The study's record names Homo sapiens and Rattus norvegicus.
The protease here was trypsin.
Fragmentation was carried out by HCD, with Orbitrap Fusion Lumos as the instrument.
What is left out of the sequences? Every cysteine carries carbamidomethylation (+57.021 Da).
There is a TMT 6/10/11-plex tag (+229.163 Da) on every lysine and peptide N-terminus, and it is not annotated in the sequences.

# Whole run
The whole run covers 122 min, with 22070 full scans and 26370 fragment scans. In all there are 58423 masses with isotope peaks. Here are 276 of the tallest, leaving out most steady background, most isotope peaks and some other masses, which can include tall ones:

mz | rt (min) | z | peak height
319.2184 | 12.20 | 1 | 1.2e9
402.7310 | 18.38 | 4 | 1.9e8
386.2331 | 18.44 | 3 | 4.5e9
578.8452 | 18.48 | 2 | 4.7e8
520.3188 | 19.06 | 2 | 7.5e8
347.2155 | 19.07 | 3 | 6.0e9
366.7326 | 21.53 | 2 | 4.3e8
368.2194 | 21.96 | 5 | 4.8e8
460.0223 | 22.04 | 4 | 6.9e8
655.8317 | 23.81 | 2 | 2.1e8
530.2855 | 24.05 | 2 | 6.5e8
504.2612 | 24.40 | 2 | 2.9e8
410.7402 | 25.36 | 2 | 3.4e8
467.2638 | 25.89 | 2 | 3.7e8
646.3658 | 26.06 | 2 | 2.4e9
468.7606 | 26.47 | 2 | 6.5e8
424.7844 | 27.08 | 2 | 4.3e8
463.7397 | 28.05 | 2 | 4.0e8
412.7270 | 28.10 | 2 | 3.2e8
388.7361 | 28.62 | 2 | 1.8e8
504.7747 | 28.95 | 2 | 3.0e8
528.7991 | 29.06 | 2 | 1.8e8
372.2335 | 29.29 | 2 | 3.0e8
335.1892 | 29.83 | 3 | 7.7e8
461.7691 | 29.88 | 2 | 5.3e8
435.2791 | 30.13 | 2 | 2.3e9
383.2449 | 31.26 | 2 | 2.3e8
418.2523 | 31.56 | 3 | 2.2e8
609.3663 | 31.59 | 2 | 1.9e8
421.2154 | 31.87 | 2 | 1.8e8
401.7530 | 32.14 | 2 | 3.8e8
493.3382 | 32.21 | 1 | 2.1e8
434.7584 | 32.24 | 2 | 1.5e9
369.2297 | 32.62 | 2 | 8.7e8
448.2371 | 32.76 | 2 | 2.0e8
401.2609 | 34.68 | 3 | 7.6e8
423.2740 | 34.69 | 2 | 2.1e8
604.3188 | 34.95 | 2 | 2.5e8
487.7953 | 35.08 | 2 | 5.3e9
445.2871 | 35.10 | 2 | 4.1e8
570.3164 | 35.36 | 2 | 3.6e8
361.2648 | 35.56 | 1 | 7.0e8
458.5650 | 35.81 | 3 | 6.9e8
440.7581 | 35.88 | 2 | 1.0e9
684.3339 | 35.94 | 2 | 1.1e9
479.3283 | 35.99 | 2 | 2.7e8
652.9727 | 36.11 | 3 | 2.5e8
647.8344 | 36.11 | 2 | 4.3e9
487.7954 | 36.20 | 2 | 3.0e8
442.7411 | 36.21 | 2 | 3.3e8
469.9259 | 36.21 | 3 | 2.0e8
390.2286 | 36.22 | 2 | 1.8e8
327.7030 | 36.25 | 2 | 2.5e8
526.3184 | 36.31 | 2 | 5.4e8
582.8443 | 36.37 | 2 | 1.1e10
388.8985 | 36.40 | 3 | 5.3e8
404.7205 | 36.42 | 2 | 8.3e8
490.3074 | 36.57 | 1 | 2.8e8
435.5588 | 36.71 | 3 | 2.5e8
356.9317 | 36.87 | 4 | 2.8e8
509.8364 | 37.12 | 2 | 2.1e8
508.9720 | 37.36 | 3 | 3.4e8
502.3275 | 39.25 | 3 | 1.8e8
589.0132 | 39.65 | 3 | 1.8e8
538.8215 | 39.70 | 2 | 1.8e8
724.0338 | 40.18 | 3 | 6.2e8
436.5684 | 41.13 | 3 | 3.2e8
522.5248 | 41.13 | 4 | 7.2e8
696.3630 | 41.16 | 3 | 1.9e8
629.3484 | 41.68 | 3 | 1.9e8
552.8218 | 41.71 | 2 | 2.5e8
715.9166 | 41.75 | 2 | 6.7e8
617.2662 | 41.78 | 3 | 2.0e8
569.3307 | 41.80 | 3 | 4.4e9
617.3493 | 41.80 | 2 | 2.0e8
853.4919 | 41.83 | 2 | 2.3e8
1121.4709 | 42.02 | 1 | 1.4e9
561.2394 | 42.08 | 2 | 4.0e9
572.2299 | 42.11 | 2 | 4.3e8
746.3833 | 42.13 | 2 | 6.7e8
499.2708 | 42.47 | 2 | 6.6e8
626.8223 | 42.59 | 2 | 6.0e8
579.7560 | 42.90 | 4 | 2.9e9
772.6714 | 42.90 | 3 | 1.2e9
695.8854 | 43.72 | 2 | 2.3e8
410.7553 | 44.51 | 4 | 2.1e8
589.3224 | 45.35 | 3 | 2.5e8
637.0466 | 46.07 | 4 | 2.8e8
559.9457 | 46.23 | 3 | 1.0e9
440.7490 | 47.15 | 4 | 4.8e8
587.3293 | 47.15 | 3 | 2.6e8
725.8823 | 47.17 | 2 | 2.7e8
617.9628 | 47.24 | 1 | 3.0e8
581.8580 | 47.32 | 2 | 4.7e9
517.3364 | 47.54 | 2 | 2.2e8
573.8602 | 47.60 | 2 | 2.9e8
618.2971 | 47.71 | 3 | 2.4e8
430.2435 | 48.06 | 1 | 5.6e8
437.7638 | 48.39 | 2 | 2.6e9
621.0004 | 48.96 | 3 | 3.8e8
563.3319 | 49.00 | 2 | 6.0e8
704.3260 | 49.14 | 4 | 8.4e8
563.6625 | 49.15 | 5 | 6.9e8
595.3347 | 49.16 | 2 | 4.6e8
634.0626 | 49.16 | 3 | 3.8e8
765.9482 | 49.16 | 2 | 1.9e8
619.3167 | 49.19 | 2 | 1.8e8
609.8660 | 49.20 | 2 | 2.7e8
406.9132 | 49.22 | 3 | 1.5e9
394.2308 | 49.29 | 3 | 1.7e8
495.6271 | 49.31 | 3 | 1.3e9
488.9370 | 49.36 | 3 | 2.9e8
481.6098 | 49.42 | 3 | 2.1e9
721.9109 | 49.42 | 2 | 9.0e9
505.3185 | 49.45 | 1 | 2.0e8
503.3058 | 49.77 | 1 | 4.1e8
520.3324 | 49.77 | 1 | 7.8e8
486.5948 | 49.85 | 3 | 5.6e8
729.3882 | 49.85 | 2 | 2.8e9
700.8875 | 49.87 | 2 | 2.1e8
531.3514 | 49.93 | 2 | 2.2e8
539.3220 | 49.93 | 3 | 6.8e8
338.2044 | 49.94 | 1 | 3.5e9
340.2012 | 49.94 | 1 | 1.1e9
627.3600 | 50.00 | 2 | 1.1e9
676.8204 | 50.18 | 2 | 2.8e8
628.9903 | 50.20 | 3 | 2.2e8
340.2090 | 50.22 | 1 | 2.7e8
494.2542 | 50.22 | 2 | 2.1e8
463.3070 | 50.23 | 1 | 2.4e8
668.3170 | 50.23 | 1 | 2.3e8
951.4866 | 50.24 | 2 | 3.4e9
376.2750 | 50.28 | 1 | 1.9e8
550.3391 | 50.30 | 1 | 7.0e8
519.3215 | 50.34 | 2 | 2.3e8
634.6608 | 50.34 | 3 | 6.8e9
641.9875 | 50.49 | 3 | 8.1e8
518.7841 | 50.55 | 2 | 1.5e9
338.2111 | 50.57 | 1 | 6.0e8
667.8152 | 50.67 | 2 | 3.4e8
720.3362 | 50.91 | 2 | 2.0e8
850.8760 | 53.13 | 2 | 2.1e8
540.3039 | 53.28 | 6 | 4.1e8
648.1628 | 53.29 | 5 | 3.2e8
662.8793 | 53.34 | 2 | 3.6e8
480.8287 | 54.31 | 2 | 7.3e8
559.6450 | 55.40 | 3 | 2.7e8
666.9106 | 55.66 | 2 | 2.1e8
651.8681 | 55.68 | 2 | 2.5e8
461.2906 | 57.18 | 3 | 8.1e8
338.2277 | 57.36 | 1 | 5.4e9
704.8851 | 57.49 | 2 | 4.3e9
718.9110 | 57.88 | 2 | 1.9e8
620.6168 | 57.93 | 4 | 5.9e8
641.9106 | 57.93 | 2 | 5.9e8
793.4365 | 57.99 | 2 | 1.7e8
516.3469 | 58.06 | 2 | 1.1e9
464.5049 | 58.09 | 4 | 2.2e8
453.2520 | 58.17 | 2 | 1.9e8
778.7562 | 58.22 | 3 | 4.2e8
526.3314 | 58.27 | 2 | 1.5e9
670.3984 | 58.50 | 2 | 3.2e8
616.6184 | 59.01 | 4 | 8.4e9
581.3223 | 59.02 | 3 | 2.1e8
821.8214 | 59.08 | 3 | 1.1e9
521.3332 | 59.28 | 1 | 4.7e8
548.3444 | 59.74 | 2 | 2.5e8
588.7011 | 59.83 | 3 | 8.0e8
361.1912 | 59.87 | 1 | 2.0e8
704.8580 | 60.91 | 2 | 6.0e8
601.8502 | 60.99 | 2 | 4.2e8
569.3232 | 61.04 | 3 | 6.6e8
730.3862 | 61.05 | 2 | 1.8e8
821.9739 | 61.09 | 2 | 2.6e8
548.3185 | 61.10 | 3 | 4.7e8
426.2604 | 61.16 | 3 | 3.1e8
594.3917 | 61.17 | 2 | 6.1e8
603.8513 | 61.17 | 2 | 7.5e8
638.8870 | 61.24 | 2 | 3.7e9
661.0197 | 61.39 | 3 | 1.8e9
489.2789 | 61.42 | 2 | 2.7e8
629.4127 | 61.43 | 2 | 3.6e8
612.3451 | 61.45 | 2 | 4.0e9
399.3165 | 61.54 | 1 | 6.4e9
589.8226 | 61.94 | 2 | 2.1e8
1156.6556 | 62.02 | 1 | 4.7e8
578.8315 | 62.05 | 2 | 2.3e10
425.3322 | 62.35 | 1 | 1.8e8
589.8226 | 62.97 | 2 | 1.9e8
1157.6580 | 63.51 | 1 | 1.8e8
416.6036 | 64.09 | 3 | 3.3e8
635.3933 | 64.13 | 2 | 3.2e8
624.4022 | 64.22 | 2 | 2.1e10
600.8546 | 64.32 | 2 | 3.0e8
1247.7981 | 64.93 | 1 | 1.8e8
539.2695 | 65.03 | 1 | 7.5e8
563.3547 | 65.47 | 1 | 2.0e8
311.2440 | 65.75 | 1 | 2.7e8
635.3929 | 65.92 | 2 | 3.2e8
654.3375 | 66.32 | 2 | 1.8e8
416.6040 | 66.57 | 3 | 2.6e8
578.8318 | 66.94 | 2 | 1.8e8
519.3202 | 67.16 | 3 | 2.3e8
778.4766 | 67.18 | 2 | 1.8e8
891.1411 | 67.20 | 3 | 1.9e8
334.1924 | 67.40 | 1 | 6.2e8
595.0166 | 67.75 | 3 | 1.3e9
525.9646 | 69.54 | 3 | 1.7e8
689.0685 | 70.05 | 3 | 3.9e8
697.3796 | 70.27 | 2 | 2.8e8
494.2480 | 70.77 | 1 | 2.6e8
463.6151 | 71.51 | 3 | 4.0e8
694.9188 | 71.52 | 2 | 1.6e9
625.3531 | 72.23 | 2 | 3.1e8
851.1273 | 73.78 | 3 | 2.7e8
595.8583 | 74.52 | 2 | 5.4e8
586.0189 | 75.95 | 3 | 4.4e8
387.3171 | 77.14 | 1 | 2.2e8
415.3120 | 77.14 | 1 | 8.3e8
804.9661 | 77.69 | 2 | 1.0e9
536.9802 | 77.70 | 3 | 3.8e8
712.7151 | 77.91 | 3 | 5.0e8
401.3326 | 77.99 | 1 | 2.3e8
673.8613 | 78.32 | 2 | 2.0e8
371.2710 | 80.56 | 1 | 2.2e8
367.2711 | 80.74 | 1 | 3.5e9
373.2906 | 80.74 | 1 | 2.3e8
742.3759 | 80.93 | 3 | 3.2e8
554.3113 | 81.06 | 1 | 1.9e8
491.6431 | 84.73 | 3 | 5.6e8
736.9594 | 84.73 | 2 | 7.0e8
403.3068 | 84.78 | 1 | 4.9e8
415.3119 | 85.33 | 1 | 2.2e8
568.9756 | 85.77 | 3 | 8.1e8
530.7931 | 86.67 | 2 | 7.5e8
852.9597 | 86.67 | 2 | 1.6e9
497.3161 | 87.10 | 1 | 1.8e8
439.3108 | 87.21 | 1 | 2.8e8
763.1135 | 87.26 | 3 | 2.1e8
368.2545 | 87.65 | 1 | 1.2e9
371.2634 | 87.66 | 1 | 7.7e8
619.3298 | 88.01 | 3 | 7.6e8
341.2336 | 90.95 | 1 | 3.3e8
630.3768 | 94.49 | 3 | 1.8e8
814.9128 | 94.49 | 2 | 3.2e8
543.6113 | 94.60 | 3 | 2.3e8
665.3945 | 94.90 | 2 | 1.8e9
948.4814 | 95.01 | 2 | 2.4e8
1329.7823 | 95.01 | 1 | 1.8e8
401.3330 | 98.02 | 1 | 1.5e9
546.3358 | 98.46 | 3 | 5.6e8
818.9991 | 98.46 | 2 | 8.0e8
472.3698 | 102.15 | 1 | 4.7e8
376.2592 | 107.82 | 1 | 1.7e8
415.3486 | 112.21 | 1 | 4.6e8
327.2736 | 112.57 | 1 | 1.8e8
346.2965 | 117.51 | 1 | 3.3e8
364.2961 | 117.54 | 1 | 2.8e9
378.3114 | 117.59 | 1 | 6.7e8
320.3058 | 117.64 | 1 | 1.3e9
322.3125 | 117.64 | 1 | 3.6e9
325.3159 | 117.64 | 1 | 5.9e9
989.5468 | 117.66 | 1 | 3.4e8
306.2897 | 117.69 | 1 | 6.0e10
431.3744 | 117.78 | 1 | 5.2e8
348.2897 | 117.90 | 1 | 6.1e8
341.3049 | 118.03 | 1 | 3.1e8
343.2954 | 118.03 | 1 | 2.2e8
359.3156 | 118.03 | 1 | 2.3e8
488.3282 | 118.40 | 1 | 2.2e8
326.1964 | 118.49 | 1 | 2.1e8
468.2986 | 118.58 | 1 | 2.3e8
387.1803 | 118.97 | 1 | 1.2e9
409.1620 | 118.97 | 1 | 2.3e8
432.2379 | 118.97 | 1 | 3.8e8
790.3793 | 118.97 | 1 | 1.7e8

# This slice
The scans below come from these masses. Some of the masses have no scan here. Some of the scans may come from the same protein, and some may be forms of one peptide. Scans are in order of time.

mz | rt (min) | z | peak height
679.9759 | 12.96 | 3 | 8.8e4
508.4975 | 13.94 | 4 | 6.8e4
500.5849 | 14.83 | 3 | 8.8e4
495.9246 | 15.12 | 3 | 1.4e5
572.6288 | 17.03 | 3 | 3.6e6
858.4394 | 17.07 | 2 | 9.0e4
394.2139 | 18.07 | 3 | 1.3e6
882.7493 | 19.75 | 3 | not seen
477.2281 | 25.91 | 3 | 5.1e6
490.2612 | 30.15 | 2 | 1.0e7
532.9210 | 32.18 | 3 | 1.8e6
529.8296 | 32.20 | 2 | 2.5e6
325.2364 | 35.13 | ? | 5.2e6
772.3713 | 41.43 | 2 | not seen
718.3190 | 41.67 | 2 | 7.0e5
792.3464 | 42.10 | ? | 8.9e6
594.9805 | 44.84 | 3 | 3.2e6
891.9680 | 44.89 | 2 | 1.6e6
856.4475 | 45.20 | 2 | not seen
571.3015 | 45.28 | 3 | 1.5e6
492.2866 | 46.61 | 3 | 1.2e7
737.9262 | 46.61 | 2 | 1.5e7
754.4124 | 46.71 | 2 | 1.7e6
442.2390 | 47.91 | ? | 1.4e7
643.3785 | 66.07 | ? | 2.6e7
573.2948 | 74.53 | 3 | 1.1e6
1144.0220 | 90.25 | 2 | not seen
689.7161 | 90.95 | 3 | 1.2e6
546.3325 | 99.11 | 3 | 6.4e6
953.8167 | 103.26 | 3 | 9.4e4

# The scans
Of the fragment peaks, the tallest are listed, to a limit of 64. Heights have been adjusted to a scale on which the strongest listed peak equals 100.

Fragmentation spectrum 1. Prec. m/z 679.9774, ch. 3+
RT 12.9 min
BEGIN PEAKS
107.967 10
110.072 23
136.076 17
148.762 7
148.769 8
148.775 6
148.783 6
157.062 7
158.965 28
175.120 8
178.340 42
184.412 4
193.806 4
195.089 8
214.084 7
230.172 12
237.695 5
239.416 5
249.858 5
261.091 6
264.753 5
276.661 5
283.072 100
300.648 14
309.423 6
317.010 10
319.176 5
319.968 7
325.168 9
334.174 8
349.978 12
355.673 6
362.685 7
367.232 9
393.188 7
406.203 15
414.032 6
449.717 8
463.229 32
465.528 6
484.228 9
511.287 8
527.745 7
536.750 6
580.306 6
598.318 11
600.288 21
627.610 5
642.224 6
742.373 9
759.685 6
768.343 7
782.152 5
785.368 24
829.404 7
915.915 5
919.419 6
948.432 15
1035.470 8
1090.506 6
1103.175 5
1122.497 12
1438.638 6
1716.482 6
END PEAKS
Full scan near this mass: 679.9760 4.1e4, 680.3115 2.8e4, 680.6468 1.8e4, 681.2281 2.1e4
Peptide matches:
1) HGSSSGSSSSYGQHGSGSR (very strong, 99%)
From: Hornerin (HRNR, Q86YZ3, Homo sapiens)
Annotation:
ion	m/z
immonium H	110.072
immonium Y	136.076
y1+	175.120
internal HG	195.089
tag ion	230.172
y6++	300.648
y3+	319.176
b5-H2O++	334.174
y7-H2O++	355.673
b6-H2O++	362.685
b1+	367.232
y8++	393.188
y4+	406.203
b8-H2O++	449.717
y5+	463.229
b3+	511.287
b10-H2O++	536.750
b4-H2O+	580.306
b4+	598.318
y6+	600.288
b6+	742.373
y8-NH3+	768.343
y8+	785.368
b7+	829.404
y9+	948.432
y10+	1035.470
b10+	1090.506
y11+	1122.497
b13+	1438.638

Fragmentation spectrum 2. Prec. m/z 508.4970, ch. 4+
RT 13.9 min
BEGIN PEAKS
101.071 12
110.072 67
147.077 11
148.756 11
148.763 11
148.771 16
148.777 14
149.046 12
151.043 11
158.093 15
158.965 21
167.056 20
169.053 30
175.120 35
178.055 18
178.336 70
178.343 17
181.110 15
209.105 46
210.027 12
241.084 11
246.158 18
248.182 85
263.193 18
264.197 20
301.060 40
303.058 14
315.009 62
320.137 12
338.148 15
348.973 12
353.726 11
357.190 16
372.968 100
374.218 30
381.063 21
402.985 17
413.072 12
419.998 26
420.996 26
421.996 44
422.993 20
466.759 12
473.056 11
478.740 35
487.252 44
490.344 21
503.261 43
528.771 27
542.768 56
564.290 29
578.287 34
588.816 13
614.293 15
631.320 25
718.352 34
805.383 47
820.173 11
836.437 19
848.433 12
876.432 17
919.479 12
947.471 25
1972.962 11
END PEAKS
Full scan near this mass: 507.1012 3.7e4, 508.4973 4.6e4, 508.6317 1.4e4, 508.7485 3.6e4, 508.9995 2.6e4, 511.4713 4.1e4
Peptide matches:
1) HAETSSGGQAASSQEQAR (very strong, 99%)
From: Filaggrin (FLG, P20930, Homo sapiens)
Annotation:
ion	m/z
immonium Q	101.071
immonium H	110.072
y1-NH3+	158.093
y1+	175.120
y2+	246.158
y3-NH3+	357.190
y3+	374.218
b8++	478.740
y4+	503.261
b9++	542.768
b10++	578.287
y5-NH3+	614.293
y5+	631.320
y6+	718.352
y7+	805.383

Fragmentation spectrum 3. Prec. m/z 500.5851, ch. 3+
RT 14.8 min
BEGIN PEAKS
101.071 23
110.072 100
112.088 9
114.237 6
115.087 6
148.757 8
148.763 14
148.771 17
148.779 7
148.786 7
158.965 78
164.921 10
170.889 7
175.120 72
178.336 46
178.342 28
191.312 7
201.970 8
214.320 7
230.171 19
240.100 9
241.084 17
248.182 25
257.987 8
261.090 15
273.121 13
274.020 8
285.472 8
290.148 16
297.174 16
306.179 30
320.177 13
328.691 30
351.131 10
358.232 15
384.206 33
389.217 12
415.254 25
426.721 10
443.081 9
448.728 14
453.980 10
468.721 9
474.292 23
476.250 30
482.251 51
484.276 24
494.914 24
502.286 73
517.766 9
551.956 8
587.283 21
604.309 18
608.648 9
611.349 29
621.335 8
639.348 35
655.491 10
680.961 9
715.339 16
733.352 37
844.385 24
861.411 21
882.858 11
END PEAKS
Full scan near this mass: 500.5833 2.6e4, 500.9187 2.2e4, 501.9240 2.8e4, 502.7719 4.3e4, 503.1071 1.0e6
Peptide matches:
1) QGSHQEQSVDR (very strong, 99%)
From: Filaggrin (FLG, P20930, Homo sapiens)
Annotation:
ion	m/z
immonium Q	101.071
immonium H	110.072
immonium R-NH3	112.088
y1+	175.120
tag ion	230.171
y2-NH3+	273.121
y2+	290.148
b4++	320.177
b1+	358.232
b5++	384.206
y3+	389.217
b2+	415.254
b6++	448.728
a3+	474.292
y4+	476.250
b3-H2O+	484.276
precursor-NH3+++	494.914
b3+	502.286
y5-NH3+	587.283
y5+	604.309
a4+	611.349
b4-H2O+	621.335
b4+	639.348
y6-H2O+	715.339
y6+	733.352
y7-NH3+	844.385
y7+	861.411

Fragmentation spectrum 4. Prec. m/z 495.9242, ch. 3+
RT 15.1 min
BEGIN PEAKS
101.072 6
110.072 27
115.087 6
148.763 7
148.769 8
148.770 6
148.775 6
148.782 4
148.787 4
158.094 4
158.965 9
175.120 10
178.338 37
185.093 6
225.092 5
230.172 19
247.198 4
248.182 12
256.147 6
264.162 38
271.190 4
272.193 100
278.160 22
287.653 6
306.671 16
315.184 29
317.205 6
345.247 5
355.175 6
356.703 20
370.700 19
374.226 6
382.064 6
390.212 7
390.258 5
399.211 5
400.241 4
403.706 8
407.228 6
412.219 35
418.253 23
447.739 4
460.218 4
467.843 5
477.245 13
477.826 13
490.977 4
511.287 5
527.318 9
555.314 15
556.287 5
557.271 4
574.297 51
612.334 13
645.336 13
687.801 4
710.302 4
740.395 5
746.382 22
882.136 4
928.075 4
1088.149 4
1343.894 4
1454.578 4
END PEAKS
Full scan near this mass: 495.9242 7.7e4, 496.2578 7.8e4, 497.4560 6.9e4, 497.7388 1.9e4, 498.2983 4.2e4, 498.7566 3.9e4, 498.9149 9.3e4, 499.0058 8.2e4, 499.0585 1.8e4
Peptide matches:
1) STHGQTAPSTGGR (very strong, 99%)
From: Filaggrin (FLG, P20930, Homo sapiens)
Annotation:
ion	m/z
immonium Q	101.072
immonium H	110.072
y1-NH3+	158.094
y1+	175.120
internal PS	185.093
tag ion	230.172
b3++	278.160
y6++	287.653
b4++	306.671
b1+	317.205
b5++	370.700
y4+	390.212
a2+	390.258
b2-H2O+	400.241
b6-H2O++	412.219
b2+	418.253
b7-H2O++	447.739
y5-NH3+	460.218
y5+	477.245
a3+	527.318
b3+	555.314
y6-H2O+	556.287
y6-NH3+	557.271
y6+	574.297
b4+	612.334
y7+	645.336
b5+	740.395
y8+	746.382

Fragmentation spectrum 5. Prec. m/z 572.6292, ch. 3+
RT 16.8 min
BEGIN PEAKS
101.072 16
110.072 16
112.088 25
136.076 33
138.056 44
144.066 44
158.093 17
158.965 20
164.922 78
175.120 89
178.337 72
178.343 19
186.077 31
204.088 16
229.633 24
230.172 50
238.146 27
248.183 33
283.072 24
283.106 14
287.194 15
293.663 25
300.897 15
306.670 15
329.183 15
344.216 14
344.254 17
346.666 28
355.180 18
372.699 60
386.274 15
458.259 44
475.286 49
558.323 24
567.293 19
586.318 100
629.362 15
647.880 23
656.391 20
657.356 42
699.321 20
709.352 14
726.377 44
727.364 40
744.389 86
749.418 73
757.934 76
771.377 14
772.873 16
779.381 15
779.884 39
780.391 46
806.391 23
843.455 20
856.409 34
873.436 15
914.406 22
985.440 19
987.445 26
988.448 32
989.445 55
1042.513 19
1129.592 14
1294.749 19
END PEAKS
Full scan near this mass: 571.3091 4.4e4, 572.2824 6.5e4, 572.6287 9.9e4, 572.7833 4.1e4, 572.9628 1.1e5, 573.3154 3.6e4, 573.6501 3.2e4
Peptide matches:
1) GGNQASVENGNAGRR (very strong, 99%)
From: Extracellular superoxide dismutase [Cu-Zn] (SOD3, P08294, Homo sapiens)
Annotation:
ion	m/z
immonium Q	101.072
immonium R-NH3	112.088
y1-NH3+	158.093
y1+	175.120
tag ion	230.172
b1+	287.194
b2+	344.216
y7++	372.699
b3+	458.259
a4+	558.323
b4+	586.318
a5+	629.362
b5+	657.356
b6-H2O+	726.377
b6-NH3+	727.364
b6+	744.389
b7+	843.455
y8-NH3+	856.409
y8+	873.436
y10-NH3+	1042.513

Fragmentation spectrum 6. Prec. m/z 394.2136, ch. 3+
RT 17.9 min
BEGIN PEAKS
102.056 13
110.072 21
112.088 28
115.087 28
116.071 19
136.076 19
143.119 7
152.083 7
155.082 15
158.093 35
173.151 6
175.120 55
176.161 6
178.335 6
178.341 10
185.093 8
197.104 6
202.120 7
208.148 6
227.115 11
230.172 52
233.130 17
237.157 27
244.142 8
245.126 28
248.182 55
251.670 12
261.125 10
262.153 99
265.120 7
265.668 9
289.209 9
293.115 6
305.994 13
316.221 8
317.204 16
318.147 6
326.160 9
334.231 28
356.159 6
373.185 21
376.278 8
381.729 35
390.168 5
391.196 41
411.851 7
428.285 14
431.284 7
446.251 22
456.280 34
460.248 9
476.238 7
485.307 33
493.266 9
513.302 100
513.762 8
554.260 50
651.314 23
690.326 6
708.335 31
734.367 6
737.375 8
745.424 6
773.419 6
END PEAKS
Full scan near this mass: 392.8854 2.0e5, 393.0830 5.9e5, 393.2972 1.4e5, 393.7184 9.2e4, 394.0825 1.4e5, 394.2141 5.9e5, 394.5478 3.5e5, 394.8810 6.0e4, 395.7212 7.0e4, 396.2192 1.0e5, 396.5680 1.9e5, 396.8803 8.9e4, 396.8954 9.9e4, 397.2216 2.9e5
Peptide matches:
1) SRGPYESR (very strong, 99%)
From: Hornerin (HRNR, Q86YZ3, Homo sapiens)
Annotation:
ion	m/z
immonium E	102.056
immonium R-NH3	112.088
immonium Y	136.076
internal GP	155.082
y1-NH3+	158.093
y1+	175.120
tag ion	230.172
internal PY-CO	233.130
b2++	237.157
y2-H2O+	244.142
y2-NH3+	245.126
internal PY	261.125
y2+	262.153
internal YE-CO	265.120
b3++	265.668
a1+	289.209
internal YE	293.115
b1+	317.204
internal GPY	318.147
y5++	326.160
y3-H2O+	373.185
internal PYE	390.168
y3+	391.196
b2-NH3+	456.280
b6++	460.248
b3-NH3+	513.302
y4+	554.260
y5+	651.314
y6-H2O+	690.326
y6+	708.335
b5-NH3+	773.419

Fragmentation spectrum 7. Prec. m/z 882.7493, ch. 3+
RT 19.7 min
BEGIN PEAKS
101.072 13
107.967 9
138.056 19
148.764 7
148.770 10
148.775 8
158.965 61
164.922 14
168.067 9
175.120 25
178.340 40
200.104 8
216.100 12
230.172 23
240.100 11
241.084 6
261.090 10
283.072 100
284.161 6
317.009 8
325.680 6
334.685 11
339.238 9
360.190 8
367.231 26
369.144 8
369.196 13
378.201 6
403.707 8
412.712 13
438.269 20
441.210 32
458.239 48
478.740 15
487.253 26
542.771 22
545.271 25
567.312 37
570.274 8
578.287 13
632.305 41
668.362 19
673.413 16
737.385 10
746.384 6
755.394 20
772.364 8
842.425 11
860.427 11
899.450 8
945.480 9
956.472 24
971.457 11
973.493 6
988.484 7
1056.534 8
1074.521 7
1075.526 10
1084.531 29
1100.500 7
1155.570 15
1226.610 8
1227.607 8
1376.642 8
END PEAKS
Peptide matches:
1) HAETSSGGQAASSQEQ[+0.9840]ARSSPGER at M+1 (strong, 90%)
From: Filaggrin (FLG, P20930, Homo sapiens)
Annotation:
ion	m/z
immonium Q	101.072
y1+	175.120
internal QA	200.104
internal SQ	216.100
tag ion	230.172
b3++	284.161
b4-H2O++	325.680
b4++	334.685
a1+	339.238
b1+	367.231
b5-H2O++	369.196
b5++	378.201
b6-H2O++	412.712
b2+	438.269
y4-NH3+	441.210
y4+	458.239
b8++	478.740
b9++	542.771
y5+	545.271
b3+	567.312
b10++	578.287
y6+	632.305
b4+	668.362
b5-H2O+	737.385
b5+	755.394
y15-H2O++	772.364
b6+	842.425
b7+	899.450
b8+	956.472
y9-NH3+	971.457
y9+	988.484
a9+	1056.534
b9+	1084.531
y10-NH3+	1100.500
b10+	1155.570
b11+	1226.610
b11+ iso1	1227.607

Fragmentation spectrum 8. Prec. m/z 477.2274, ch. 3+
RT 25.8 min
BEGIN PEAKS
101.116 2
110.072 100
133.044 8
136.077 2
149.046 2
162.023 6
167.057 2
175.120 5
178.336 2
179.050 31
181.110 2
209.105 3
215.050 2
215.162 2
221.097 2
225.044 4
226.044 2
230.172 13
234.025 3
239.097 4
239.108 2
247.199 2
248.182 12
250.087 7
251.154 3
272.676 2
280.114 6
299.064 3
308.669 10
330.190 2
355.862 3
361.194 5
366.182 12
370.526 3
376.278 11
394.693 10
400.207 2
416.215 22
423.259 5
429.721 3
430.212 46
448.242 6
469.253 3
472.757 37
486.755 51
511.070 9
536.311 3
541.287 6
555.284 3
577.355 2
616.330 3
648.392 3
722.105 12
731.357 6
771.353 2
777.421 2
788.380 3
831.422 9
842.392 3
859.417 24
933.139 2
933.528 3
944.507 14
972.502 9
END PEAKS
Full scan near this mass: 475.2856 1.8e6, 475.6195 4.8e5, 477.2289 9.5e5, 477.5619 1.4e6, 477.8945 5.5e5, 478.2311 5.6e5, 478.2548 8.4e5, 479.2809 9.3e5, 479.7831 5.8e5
Peptide matches:
1) RDDDGALHAAC (very strong, 99%)
From: Extracellular superoxide dismutase [Cu-Zn] (SOD3, P08294, Homo sapiens)
Annotation:
ion	m/z
immonium H	110.072
immonium C(cam)	133.044
y1+	179.050
internal HA-CO	181.110
internal HA	209.105
tag ion	230.172
y2+	250.087
b2++	251.154
b3++	308.669
b4++	366.182
b5++	394.693
b6++	430.212
b7++	486.755
b8++	555.284
b3+	616.330
b4+	731.357
b5-NH3+	771.353
b5+	788.380
a6+	831.422
b6-NH3+	842.392
b6+	859.417
a7+	944.507
b7+	972.502

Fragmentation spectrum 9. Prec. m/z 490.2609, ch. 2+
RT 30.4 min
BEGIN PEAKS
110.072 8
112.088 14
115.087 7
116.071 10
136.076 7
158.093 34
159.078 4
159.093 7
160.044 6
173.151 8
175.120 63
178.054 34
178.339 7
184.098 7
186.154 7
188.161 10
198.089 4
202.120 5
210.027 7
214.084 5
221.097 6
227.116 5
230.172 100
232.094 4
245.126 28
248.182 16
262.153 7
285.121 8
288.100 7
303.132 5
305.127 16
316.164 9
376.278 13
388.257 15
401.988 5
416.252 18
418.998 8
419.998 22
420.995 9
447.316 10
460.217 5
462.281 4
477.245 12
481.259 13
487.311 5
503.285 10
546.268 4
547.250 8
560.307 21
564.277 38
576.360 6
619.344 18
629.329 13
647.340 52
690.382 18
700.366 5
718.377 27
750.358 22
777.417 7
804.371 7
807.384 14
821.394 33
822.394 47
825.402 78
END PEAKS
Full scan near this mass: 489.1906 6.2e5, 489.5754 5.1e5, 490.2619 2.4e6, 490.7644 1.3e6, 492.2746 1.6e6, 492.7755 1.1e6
Peptide matches:
1) WSGSASR (very strong, 99%)
From: Filaggrin (FLG, P20930, Homo sapiens)
Annotation:
ion	m/z
immonium R-NH3	112.088
y1-NH3+	158.093
immonium W	159.093
y1+	175.120
internal SGS-H2O	214.084
tag ion	230.172
internal SGS	232.094
y2-NH3+	245.126
y2+	262.153
internal SGSA	303.132
y3-NH3+	316.164
a1+	388.257
b1+	416.252
y5-NH3+	460.217
y5+	477.245
precursor-H2O++	481.259
b2+	503.285
y6-H2O+	546.268
y6-NH3+	547.250
b3+	560.307
y6+	564.277
a4+	619.344
b4-H2O+	629.329
b4+	647.340
a5+	690.382
b5-H2O+	700.366
b5+	718.377

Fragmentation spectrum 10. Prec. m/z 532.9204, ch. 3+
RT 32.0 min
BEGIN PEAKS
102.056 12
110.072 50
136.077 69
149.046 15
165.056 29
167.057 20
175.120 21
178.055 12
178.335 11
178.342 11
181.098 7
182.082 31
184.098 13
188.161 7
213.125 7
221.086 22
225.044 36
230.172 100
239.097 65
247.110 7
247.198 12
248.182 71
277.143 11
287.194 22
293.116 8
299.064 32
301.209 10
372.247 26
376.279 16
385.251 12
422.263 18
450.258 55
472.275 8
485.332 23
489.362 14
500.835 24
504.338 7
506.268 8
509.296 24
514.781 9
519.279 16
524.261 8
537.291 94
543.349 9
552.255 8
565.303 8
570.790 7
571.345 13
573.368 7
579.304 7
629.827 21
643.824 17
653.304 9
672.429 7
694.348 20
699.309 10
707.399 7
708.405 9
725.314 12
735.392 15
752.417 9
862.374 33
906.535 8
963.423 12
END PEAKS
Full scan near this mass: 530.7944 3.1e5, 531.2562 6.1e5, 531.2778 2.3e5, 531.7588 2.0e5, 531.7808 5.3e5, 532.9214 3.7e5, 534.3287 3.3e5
Peptide matches:
1) GYSPTHREEEY (very strong, 99%)
From: Filaggrin (FLG, P20930, Homo sapiens)
Annotation:
ion	m/z
immonium E	102.056
immonium H	110.072
immonium Y	136.077
y1+	182.082
tag ion	230.172
b1+	287.194
y2-H2O+	293.116
a2+	422.263
b2+	450.258
b7-NH3++	506.268
a3+	509.296
b7++	514.781
b3-H2O+	519.279
internal THRE	524.261
b3+	537.291
internal HREE	552.255
b8-NH3++	570.790
b8++	579.304
b9++	643.824
a5+	707.399
y5+	725.314
b5+	735.392
y6+	862.374
y7+	963.423

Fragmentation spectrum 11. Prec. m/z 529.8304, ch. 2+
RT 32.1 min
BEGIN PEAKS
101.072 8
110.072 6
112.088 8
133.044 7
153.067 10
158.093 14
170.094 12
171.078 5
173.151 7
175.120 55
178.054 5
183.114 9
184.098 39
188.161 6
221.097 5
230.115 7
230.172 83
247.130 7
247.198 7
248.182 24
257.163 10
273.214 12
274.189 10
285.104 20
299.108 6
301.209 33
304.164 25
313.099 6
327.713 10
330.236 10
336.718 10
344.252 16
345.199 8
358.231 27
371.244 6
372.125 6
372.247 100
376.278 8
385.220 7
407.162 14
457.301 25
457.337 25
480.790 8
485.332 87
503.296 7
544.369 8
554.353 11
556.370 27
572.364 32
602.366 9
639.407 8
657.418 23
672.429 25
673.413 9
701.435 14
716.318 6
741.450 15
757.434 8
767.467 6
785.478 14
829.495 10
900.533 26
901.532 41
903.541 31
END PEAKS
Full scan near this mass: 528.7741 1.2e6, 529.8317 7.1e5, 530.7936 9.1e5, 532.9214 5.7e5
Peptide matches:
1) QVVTQVR (very strong, 99%)
From: Cathepsin O (CTSO, P43234, Homo sapiens)
Annotation:
ion	m/z
immonium Q	101.072
immonium R-NH3	112.088
y1-NH3+	158.093
y1+	175.120
tag ion	230.172
y2-NH3+	257.163
y2+	274.189
a1+	330.236
b1+	358.231
y3-NH3+	385.220
b2+	457.301
y4+	503.296
b3+	556.370
y5+	602.366
b4-H2O+	639.407
b4+	657.418
y6+	701.435
b5-H2O+	767.467
b5+	785.478

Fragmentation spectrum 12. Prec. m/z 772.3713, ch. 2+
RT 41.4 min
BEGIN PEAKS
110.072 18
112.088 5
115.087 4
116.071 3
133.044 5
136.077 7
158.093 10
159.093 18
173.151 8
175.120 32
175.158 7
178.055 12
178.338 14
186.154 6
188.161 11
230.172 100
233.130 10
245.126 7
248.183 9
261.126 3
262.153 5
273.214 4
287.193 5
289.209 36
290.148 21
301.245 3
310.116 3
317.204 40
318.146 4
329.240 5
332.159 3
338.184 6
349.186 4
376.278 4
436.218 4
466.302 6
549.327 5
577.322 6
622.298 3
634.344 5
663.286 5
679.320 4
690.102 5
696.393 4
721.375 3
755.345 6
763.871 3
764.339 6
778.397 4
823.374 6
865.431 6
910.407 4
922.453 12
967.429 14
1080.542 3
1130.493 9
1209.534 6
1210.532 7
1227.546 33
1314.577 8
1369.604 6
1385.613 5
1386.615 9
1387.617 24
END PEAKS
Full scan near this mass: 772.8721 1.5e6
Peptide matches:
1) SPYGSGSGWSSSR (very strong, 99%)
From: Hornerin (HRNR, Q86YZ3, Homo sapiens)
Annotation:
ion	m/z
immonium R-NH3	112.088
immonium Y	136.077
y1-NH3+	158.093
immonium W	159.093
y1+	175.120
tag ion	230.172
internal PY-CO	233.130
y2-NH3+	245.126
internal PY	261.126
y2+	262.153
a1+	289.209
b1+	317.204
internal PYG	318.146
y3-NH3+	332.159
y3+	349.186
y4+	436.218
a3+	549.327
b3+	577.322
y5+	622.298
b4+	634.344
y6+	679.320
b5+	721.375
b6+	778.397
y8+	823.374
b7+	865.431
y9+	910.407
b8+	922.453
y10+	967.429
y11+	1130.493
y12-H2O+	1209.534
y12-H2O+ iso1	1210.532
y12+	1227.546

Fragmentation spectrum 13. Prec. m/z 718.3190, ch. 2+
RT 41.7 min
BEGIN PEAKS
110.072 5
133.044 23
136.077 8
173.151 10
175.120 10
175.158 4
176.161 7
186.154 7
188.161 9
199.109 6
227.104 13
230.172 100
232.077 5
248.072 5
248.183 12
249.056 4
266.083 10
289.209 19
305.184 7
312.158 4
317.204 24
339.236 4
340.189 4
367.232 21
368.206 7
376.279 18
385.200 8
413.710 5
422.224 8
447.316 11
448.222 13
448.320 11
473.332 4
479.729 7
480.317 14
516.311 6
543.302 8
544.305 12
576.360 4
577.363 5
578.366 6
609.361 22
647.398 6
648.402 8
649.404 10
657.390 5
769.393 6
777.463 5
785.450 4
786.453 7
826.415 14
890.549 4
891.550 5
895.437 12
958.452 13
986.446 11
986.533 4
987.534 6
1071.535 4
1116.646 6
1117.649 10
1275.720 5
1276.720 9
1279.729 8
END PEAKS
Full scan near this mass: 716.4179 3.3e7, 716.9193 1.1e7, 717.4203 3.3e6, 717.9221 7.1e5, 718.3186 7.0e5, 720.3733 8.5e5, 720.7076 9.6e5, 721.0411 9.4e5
Peptide matches:
1) HLECGCLACS (very strong, 99%)
From: Slit homolog 3 protein (SLIT3, O75094, Homo sapiens)
Annotation:
ion	m/z
immonium H	110.072
immonium C(cam)	133.044
tag ion	230.172
y2-H2O+	248.072
y2+	266.083
a1+	339.236
b1+	367.232
b5++	413.710
b2+	480.317
b3+	609.361
b4+	769.393
b5+	826.415
a6+	958.452
b6+	986.446

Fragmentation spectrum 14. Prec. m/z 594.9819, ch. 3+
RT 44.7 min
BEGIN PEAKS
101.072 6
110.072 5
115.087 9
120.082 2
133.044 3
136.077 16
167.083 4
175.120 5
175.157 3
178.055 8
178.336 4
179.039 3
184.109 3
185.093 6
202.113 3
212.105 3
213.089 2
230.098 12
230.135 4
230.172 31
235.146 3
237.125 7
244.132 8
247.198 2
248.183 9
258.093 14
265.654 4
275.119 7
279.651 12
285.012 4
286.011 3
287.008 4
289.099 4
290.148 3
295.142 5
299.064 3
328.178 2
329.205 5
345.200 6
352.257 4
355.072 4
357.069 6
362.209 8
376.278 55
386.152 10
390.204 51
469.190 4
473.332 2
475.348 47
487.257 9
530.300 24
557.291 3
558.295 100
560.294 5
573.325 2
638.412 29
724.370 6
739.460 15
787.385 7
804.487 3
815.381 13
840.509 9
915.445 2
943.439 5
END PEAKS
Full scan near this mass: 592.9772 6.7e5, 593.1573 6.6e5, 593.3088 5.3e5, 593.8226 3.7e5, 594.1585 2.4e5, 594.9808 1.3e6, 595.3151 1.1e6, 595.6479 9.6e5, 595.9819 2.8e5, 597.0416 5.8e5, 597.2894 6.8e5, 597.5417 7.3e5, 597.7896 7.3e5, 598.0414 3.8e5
Peptide matches:
1) CPAPCQTTYVK (very strong, 99%)
From: Protein KPLCE (KPLCE, Q5T750, Homo sapiens)
Annotation:
ion	m/z
immonium Q	101.072
immonium C(cam)	133.044
immonium Y	136.077
internal PC-CO	230.098
tag ion	230.172
internal PC	258.093
internal CQ	289.099
a1+	362.209
y1+	376.278
internal PCQ	386.152
b1+	390.204
y2+	475.348
b2+	487.257
a3+	530.300
b3+	558.295
y3+	638.412
y4+	739.460
a5+	787.385
b5+	815.381
y5+	840.509
a6+	915.445
b6+	943.439

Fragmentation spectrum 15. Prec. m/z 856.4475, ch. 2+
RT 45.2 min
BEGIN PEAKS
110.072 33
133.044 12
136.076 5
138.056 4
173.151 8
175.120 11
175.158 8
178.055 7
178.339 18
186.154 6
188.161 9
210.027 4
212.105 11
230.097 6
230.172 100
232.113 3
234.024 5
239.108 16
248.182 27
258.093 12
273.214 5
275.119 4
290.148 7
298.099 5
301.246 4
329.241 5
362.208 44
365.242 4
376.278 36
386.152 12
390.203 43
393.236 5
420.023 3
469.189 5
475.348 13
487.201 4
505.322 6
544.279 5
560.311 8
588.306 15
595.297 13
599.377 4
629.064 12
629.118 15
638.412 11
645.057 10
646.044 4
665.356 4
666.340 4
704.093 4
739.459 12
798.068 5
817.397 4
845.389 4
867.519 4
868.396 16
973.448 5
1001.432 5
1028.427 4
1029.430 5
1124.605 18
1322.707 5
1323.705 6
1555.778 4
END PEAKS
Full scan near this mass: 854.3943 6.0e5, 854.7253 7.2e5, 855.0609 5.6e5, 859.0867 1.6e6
Peptide matches:
1) CPTPCQTYVK (very strong, 99%)
From: Protein KPLCE (KPLCE, Q5T750, Homo sapiens)
Annotation:
ion	m/z
immonium C(cam)	133.044
immonium Y	136.076
tag ion	230.172
a1+	362.208
y1+	376.278
internal PCQ	386.152
b1+	390.203
y2+	475.348
internal TPCQ	487.201
a3+	560.311
b3+	588.306
y3+	638.412
y4+	739.459
a5+	817.397
b5+	845.389
y5+	867.519
b6+	973.448
y7+	1124.605
y9+	1322.707
y9+ iso1	1323.705
Likely co-fragmented peptide: YSDASDCHGEDSQAFCEK (3+, m/z 855.38): y2+ 505.322, b3+ 595.297, y3+ 665.356, b6+ 868.396, b7+ 1028.427

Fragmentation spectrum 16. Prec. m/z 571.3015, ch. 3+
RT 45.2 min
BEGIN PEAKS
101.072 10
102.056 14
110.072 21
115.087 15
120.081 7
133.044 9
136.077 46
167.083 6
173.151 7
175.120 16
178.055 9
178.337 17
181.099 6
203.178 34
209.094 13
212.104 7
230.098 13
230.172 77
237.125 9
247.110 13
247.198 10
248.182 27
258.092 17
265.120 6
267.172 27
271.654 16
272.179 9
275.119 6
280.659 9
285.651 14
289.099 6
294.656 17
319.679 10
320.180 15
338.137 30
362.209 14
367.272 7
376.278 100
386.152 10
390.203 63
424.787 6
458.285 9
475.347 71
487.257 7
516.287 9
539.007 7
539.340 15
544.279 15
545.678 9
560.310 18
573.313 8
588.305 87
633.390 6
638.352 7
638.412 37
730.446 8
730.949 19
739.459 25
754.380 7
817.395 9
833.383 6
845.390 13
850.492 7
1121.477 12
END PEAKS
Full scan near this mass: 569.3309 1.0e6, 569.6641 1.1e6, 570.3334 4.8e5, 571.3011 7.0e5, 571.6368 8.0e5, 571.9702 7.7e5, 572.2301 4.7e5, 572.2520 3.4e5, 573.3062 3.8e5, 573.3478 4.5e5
The same neutral mass as scan 15, in a different charge state and at about the same time. Shared peaks include that scan's b1+, b3+, b5+, y1+, y2+, y3+ and y4+.
Peptide matches:
1) CPTPCQTYVK (very strong, 99%)
From: Protein KPLCE (KPLCE, Q5T750, Homo sapiens)
Annotation:
ion	m/z
immonium Q	101.072
immonium C(cam)	133.044
immonium Y	136.077
internal PC-CO	230.098
tag ion	230.172
internal TY-CO	237.125
internal TY-H2O	247.110
internal PC	258.092
internal TY	265.120
internal CQ	289.099
a1+	362.209
y1+	376.278
internal PCQ	386.152
b1+	390.203
y2+	475.347
b2+	487.257
a3+	560.310
b3+	588.305
y3+	638.412
y4+	739.459
a5+	817.395
b5+	845.390
y5-NH3+	850.492

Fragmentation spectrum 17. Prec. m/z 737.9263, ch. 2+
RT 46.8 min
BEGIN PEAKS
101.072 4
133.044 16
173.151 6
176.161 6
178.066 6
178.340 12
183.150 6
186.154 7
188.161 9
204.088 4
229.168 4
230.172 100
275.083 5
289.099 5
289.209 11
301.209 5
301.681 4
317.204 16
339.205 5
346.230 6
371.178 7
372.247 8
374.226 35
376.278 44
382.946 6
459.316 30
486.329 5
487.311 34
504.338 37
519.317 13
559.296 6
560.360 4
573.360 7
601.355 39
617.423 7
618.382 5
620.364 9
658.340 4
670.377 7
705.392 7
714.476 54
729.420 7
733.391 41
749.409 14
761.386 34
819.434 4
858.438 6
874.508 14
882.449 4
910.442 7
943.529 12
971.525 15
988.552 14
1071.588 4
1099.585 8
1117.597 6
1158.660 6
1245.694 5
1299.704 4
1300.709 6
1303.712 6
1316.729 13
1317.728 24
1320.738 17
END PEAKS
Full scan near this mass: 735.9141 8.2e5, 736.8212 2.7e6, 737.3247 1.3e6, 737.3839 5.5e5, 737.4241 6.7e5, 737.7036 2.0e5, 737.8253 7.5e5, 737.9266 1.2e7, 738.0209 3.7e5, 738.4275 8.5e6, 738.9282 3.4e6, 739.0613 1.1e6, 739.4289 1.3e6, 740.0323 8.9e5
Peptide matches:
1) SGINCPIQK (very strong, 99%)
From: NPC intracellular cholesterol transporter 2 (NPC2, P61916, Homo sapiens)
Annotation:
ion	m/z
immonium Q	101.072
immonium C(cam)	133.044
tag ion	230.172
internal NC	275.083
a1+	289.209
b1+	317.204
internal PIQ	339.205
a2+	346.230
internal CPI	371.178
b2+	374.226
y1+	376.278
a3+	459.316
y2-H2O+	486.329
b3+	487.311
y2+	504.338
a4+	573.360
b4+	601.355
y3+	617.423
y4+	714.476
precursor-NH3++	729.420
a5+	733.391
b5+	761.386
b6+	858.438
y5+	874.508
a7+	943.529
b7+	971.525
y6+	988.552
a8+	1071.588
b8+	1099.585
y8+	1158.660

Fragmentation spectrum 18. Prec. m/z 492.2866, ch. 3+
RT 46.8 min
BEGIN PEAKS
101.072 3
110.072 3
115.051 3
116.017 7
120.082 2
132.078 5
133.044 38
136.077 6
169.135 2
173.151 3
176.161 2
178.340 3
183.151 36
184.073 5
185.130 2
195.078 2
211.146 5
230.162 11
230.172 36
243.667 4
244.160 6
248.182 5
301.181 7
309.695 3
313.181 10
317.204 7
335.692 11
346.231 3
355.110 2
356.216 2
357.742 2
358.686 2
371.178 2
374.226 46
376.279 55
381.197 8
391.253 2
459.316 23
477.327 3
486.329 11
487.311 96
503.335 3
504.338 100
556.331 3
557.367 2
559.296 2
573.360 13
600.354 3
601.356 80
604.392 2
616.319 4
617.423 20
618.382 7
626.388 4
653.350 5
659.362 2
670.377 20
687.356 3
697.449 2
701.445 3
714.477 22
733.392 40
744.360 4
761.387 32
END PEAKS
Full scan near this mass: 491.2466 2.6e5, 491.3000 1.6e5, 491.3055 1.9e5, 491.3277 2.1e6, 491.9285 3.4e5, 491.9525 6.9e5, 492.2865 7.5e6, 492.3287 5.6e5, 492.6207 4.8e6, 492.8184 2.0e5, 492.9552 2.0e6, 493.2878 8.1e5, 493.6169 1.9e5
The same neutral mass as scan 17, in a different charge state and at about the same time. Recurring here: that scan's b2+, b3+, b4+, b5+, y1+, y2+, y3+ and y4+.
Peptide matches:
1) SGINCPIQK (very strong, 99%)
From: NPC intracellular cholesterol transporter 2 (NPC2, P61916, Homo sapiens)
Annotation:
ion	m/z
immonium Q	101.072
immonium C(cam)	133.044
internal PI-CO	183.151
internal PI	211.146
tag ion	230.172
y2-NH3++	244.160
b1+	317.204
a2+	346.231
b2-H2O+	356.216
y4++	357.742
internal CPI	371.178
b2+	374.226
y1+	376.279
a3+	459.316
y2-H2O+	486.329
b3+	487.311
y2+	504.338
a4+	573.360
b4+	601.356
y3+	617.423
y4-NH3+	697.449
y4+	714.477
a5+	733.392
b5-NH3+	744.360
b5+	761.387

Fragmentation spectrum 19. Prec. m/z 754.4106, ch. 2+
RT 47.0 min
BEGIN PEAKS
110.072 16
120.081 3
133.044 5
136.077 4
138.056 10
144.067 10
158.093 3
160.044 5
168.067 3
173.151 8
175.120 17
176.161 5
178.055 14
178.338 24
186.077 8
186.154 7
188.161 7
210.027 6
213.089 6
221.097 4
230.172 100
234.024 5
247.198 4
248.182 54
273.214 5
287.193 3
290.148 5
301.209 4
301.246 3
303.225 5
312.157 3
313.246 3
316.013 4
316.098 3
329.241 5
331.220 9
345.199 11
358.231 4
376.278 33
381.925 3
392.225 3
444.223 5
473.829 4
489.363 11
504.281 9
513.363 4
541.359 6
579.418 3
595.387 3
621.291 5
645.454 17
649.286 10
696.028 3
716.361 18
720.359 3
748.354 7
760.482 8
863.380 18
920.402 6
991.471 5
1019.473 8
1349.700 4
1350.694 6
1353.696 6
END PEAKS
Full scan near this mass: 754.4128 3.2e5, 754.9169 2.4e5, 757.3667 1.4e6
Peptide matches:
1) DCGSVDGVIK (very strong, 99%)
From: NPC intracellular cholesterol transporter 2 (NPC2, P61916, Homo sapiens)
Annotation:
ion	m/z
immonium C(cam)	133.044
tag ion	230.172
b1+	345.199
y1+	376.278
y2+	489.363
a4+	621.291
y4+	645.454
b4+	649.286
a5+	720.359
b5+	748.354
y5+	760.482
b6+	863.380
b7+	920.402
b8+	1019.473

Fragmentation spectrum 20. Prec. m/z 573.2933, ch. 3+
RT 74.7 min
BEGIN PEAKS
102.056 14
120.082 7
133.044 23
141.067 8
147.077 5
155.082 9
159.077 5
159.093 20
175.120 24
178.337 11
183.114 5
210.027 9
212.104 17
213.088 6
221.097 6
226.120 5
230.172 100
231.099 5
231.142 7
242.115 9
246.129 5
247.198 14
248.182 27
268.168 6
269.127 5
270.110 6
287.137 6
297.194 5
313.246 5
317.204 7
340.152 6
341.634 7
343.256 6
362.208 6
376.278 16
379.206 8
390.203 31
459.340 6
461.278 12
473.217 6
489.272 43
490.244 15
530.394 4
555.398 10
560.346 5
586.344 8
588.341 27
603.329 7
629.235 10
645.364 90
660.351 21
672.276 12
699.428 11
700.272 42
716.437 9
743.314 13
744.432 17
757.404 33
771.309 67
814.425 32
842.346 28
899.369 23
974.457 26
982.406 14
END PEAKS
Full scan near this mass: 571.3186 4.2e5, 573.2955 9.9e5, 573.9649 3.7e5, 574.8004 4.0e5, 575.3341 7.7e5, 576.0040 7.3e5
Peptide matches:
1) CVVGVCGPGLWER (very strong, 99%)
From: Extracellular superoxide dismutase [Cu-Zn] (SOD3, P08294, Homo sapiens)
Annotation:
ion	m/z
immonium E	102.056
immonium C(cam)	133.044
internal GP	155.082
immonium W	159.093
y1+	175.120
internal GPG	212.104
tag ion	230.172
internal PGL	268.168
y2-NH3+	287.137
a1+	362.208
y6++	379.206
b1+	390.203
a2+	461.278
y3-NH3+	473.217
b2+	489.272
y3+	490.244
a3+	560.346
b3+	588.341
y4+	603.329
b4+	645.364
y5+	660.351
a5+	716.437
b5+	744.432
y6+	757.404
y7+	814.425
y8+	974.457

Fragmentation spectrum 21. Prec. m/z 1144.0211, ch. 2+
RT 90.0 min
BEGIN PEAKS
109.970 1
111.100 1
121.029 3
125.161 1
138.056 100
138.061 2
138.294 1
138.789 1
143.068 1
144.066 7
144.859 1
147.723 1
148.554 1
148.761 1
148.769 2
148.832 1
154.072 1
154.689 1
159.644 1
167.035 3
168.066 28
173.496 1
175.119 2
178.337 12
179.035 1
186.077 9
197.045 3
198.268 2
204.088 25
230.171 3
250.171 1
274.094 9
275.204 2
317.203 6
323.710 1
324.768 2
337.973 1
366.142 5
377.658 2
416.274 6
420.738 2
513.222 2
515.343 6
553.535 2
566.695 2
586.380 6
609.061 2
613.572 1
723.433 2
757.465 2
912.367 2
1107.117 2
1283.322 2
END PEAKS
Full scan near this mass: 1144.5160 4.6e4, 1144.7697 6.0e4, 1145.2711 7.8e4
Peptide matches: not identified

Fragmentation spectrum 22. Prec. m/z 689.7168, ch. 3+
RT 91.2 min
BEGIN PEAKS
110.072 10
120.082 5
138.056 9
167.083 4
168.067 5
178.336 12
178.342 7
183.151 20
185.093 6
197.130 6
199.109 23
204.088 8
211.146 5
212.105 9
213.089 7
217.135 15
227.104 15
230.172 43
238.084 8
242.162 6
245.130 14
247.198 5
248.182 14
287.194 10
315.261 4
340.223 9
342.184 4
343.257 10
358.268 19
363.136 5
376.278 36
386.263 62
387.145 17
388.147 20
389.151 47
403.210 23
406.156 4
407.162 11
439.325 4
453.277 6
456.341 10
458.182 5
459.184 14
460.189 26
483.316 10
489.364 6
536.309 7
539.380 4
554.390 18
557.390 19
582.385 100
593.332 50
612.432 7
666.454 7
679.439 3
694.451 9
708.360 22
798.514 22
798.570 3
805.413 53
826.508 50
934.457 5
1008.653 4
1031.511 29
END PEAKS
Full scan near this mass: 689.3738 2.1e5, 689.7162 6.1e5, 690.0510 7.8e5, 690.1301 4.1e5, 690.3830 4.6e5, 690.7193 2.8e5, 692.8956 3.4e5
Peptide matches:
1) GVPVPFPIPEPDGCK (very strong, 99%)
From: NPC intracellular cholesterol transporter 2 (NPC2, P61916, Homo sapiens)
Annotation:
ion	m/z
immonium F	120.082
internal PI-CO	183.151
internal PD-CO	185.093
internal VP	197.130
internal PE-CO	199.109
internal PI	211.146
internal PD	213.089
internal PF-CO	217.135
internal PE	227.104
tag ion	230.172
internal PF	245.130
b1+	287.194
internal PFP	342.184
a2+	358.268
y1+	376.278
b2+	386.263
y5++	403.210
b3+	483.316
y2+	536.309
a4+	554.390
b4+	582.385
y3+	593.332
b5+	679.439
y4+	708.360
a6+	798.514
y5+	805.413
b6+	826.508
y6+	934.457
y7+	1031.511

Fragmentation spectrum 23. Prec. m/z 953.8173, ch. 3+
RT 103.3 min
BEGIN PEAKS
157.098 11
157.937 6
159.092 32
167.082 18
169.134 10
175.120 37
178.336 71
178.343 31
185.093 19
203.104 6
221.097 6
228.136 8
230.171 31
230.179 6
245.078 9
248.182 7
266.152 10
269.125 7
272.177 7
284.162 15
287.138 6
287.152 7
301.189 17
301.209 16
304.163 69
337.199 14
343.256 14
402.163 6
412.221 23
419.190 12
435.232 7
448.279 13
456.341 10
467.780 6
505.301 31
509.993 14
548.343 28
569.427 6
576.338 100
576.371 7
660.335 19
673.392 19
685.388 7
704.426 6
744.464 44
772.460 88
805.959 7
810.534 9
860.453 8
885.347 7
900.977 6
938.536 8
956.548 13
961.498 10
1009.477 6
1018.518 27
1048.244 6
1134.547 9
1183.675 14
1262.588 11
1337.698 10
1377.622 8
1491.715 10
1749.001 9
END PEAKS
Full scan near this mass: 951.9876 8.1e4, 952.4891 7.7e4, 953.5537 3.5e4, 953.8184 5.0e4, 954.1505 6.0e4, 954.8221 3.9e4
Peptide matches:
1) AFGAPVPSVQWLDEDGTTVLQDER (very strong, 99%)
From: Neural cell adhesion molecule L1 (L1CAM, P32004, Homo sapiens)
Annotation:
ion	m/z
internal PS-CO	157.098
immonium W	159.092
internal PS-H2O	167.082
y1+	175.120
internal PS	185.093
internal TT	203.104
internal VQ	228.136
tag ion	230.171
internal DE	245.078
internal VPS-H2O	266.152
internal VPS	284.162
y2-NH3+	287.138
b1+	301.209
y2+	304.163
y3-NH3+	402.163
internal PSVQ	412.221
y3+	419.190
b2+	448.279
b3+	505.301
a4+	548.343
b4+	576.338
y5+	660.335
b5+	673.392
a6+	744.464
b6+	772.460
y7+	860.453
b8-H2O+	938.536
b8+	956.548
y8+	961.498
y9+	1018.518
b10+	1183.675
y11+	1262.588
y12+	1377.622

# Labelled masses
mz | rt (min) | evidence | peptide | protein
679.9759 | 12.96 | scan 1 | HGSSSGSSSSYGQHGSGSR | HRNR
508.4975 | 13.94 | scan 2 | HAETSSGGQAASSQEQAR | FLG
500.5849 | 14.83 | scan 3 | QGSHQEQSVDR | FLG
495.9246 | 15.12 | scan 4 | STHGQTAPSTGGR | FLG
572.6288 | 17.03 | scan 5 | GGNQASVENGNAGRR | SOD3
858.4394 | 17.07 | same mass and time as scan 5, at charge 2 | GGNQASVENGNAGRR | SOD3
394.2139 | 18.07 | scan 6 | SRGPYESR | HRNR
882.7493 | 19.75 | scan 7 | HAETSSGGQAASSQEQ[+0.9840]ARSSPGER at M+1 | FLG
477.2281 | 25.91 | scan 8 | RDDDGALHAAC | SOD3
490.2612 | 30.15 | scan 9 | WSGSASR | FLG
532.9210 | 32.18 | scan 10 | GYSPTHREEEY | FLG
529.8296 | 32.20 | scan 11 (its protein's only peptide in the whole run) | QVVTQVR | CTSO (rests on one peptide)
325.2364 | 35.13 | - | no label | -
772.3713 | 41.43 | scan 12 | SPYGSGSGWSSSR | HRNR
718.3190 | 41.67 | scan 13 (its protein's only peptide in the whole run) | HLECGCLACS | SLIT3 (rests on one peptide)
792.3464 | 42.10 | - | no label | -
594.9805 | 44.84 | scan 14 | CPAPCQTTYVK | KPLCE
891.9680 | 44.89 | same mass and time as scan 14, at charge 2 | CPAPCQTTYVK | KPLCE
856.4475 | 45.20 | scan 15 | CPTPCQTYVK | KPLCE
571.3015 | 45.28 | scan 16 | CPTPCQTYVK | KPLCE
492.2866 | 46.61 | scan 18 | SGINCPIQK | NPC2
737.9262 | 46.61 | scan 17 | SGINCPIQK | NPC2
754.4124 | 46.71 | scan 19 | DCGSVDGVIK | NPC2
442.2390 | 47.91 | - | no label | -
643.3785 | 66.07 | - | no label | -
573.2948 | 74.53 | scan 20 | CVVGVCGPGLWER | SOD3
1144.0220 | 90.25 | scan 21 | no label | -
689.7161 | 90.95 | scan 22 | GVPVPFPIPEPDGCK | NPC2
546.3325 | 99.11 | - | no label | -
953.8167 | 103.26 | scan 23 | AFGAPVPSVQWLDEDGTTVLQDER | L1CAM

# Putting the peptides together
- Scans 1, 6 and 12: 3 peptides of Hornerin (HRNR, Q86YZ3, Homo sapiens). These scans cover residues 973-991, 1270-1277 and 1495-1507 of its 2850 residues.
- Scans 2, 3, 4, 7, 9 and 10: 6 peptides of Filaggrin (FLG, P20930, Homo sapiens). These scans cover residues 163-173, 637-643, 1453-1465, 1657-1680 and 2150-2160 of its 4061 residues.
- Scans 5, 8 and 20: 3 peptides of Extracellular superoxide dismutase [Cu-Zn] (SOD3, P08294, Homo sapiens). These scans cover residues 53-63, 190-204 and 208-220 of its 240 residues.
- Scans 14, 15 and 16: 2 peptides of Protein KPLCE (KPLCE, Q5T750, Homo sapiens). These scans cover residues 91-111 of its 250 residues.
- Scans 17, 18, 19 and 22: 3 peptides of NPC intracellular cholesterol transporter 2 (NPC2, P61916, Homo sapiens). These scans cover residues 26-35 and 80-103 of its 151 residues.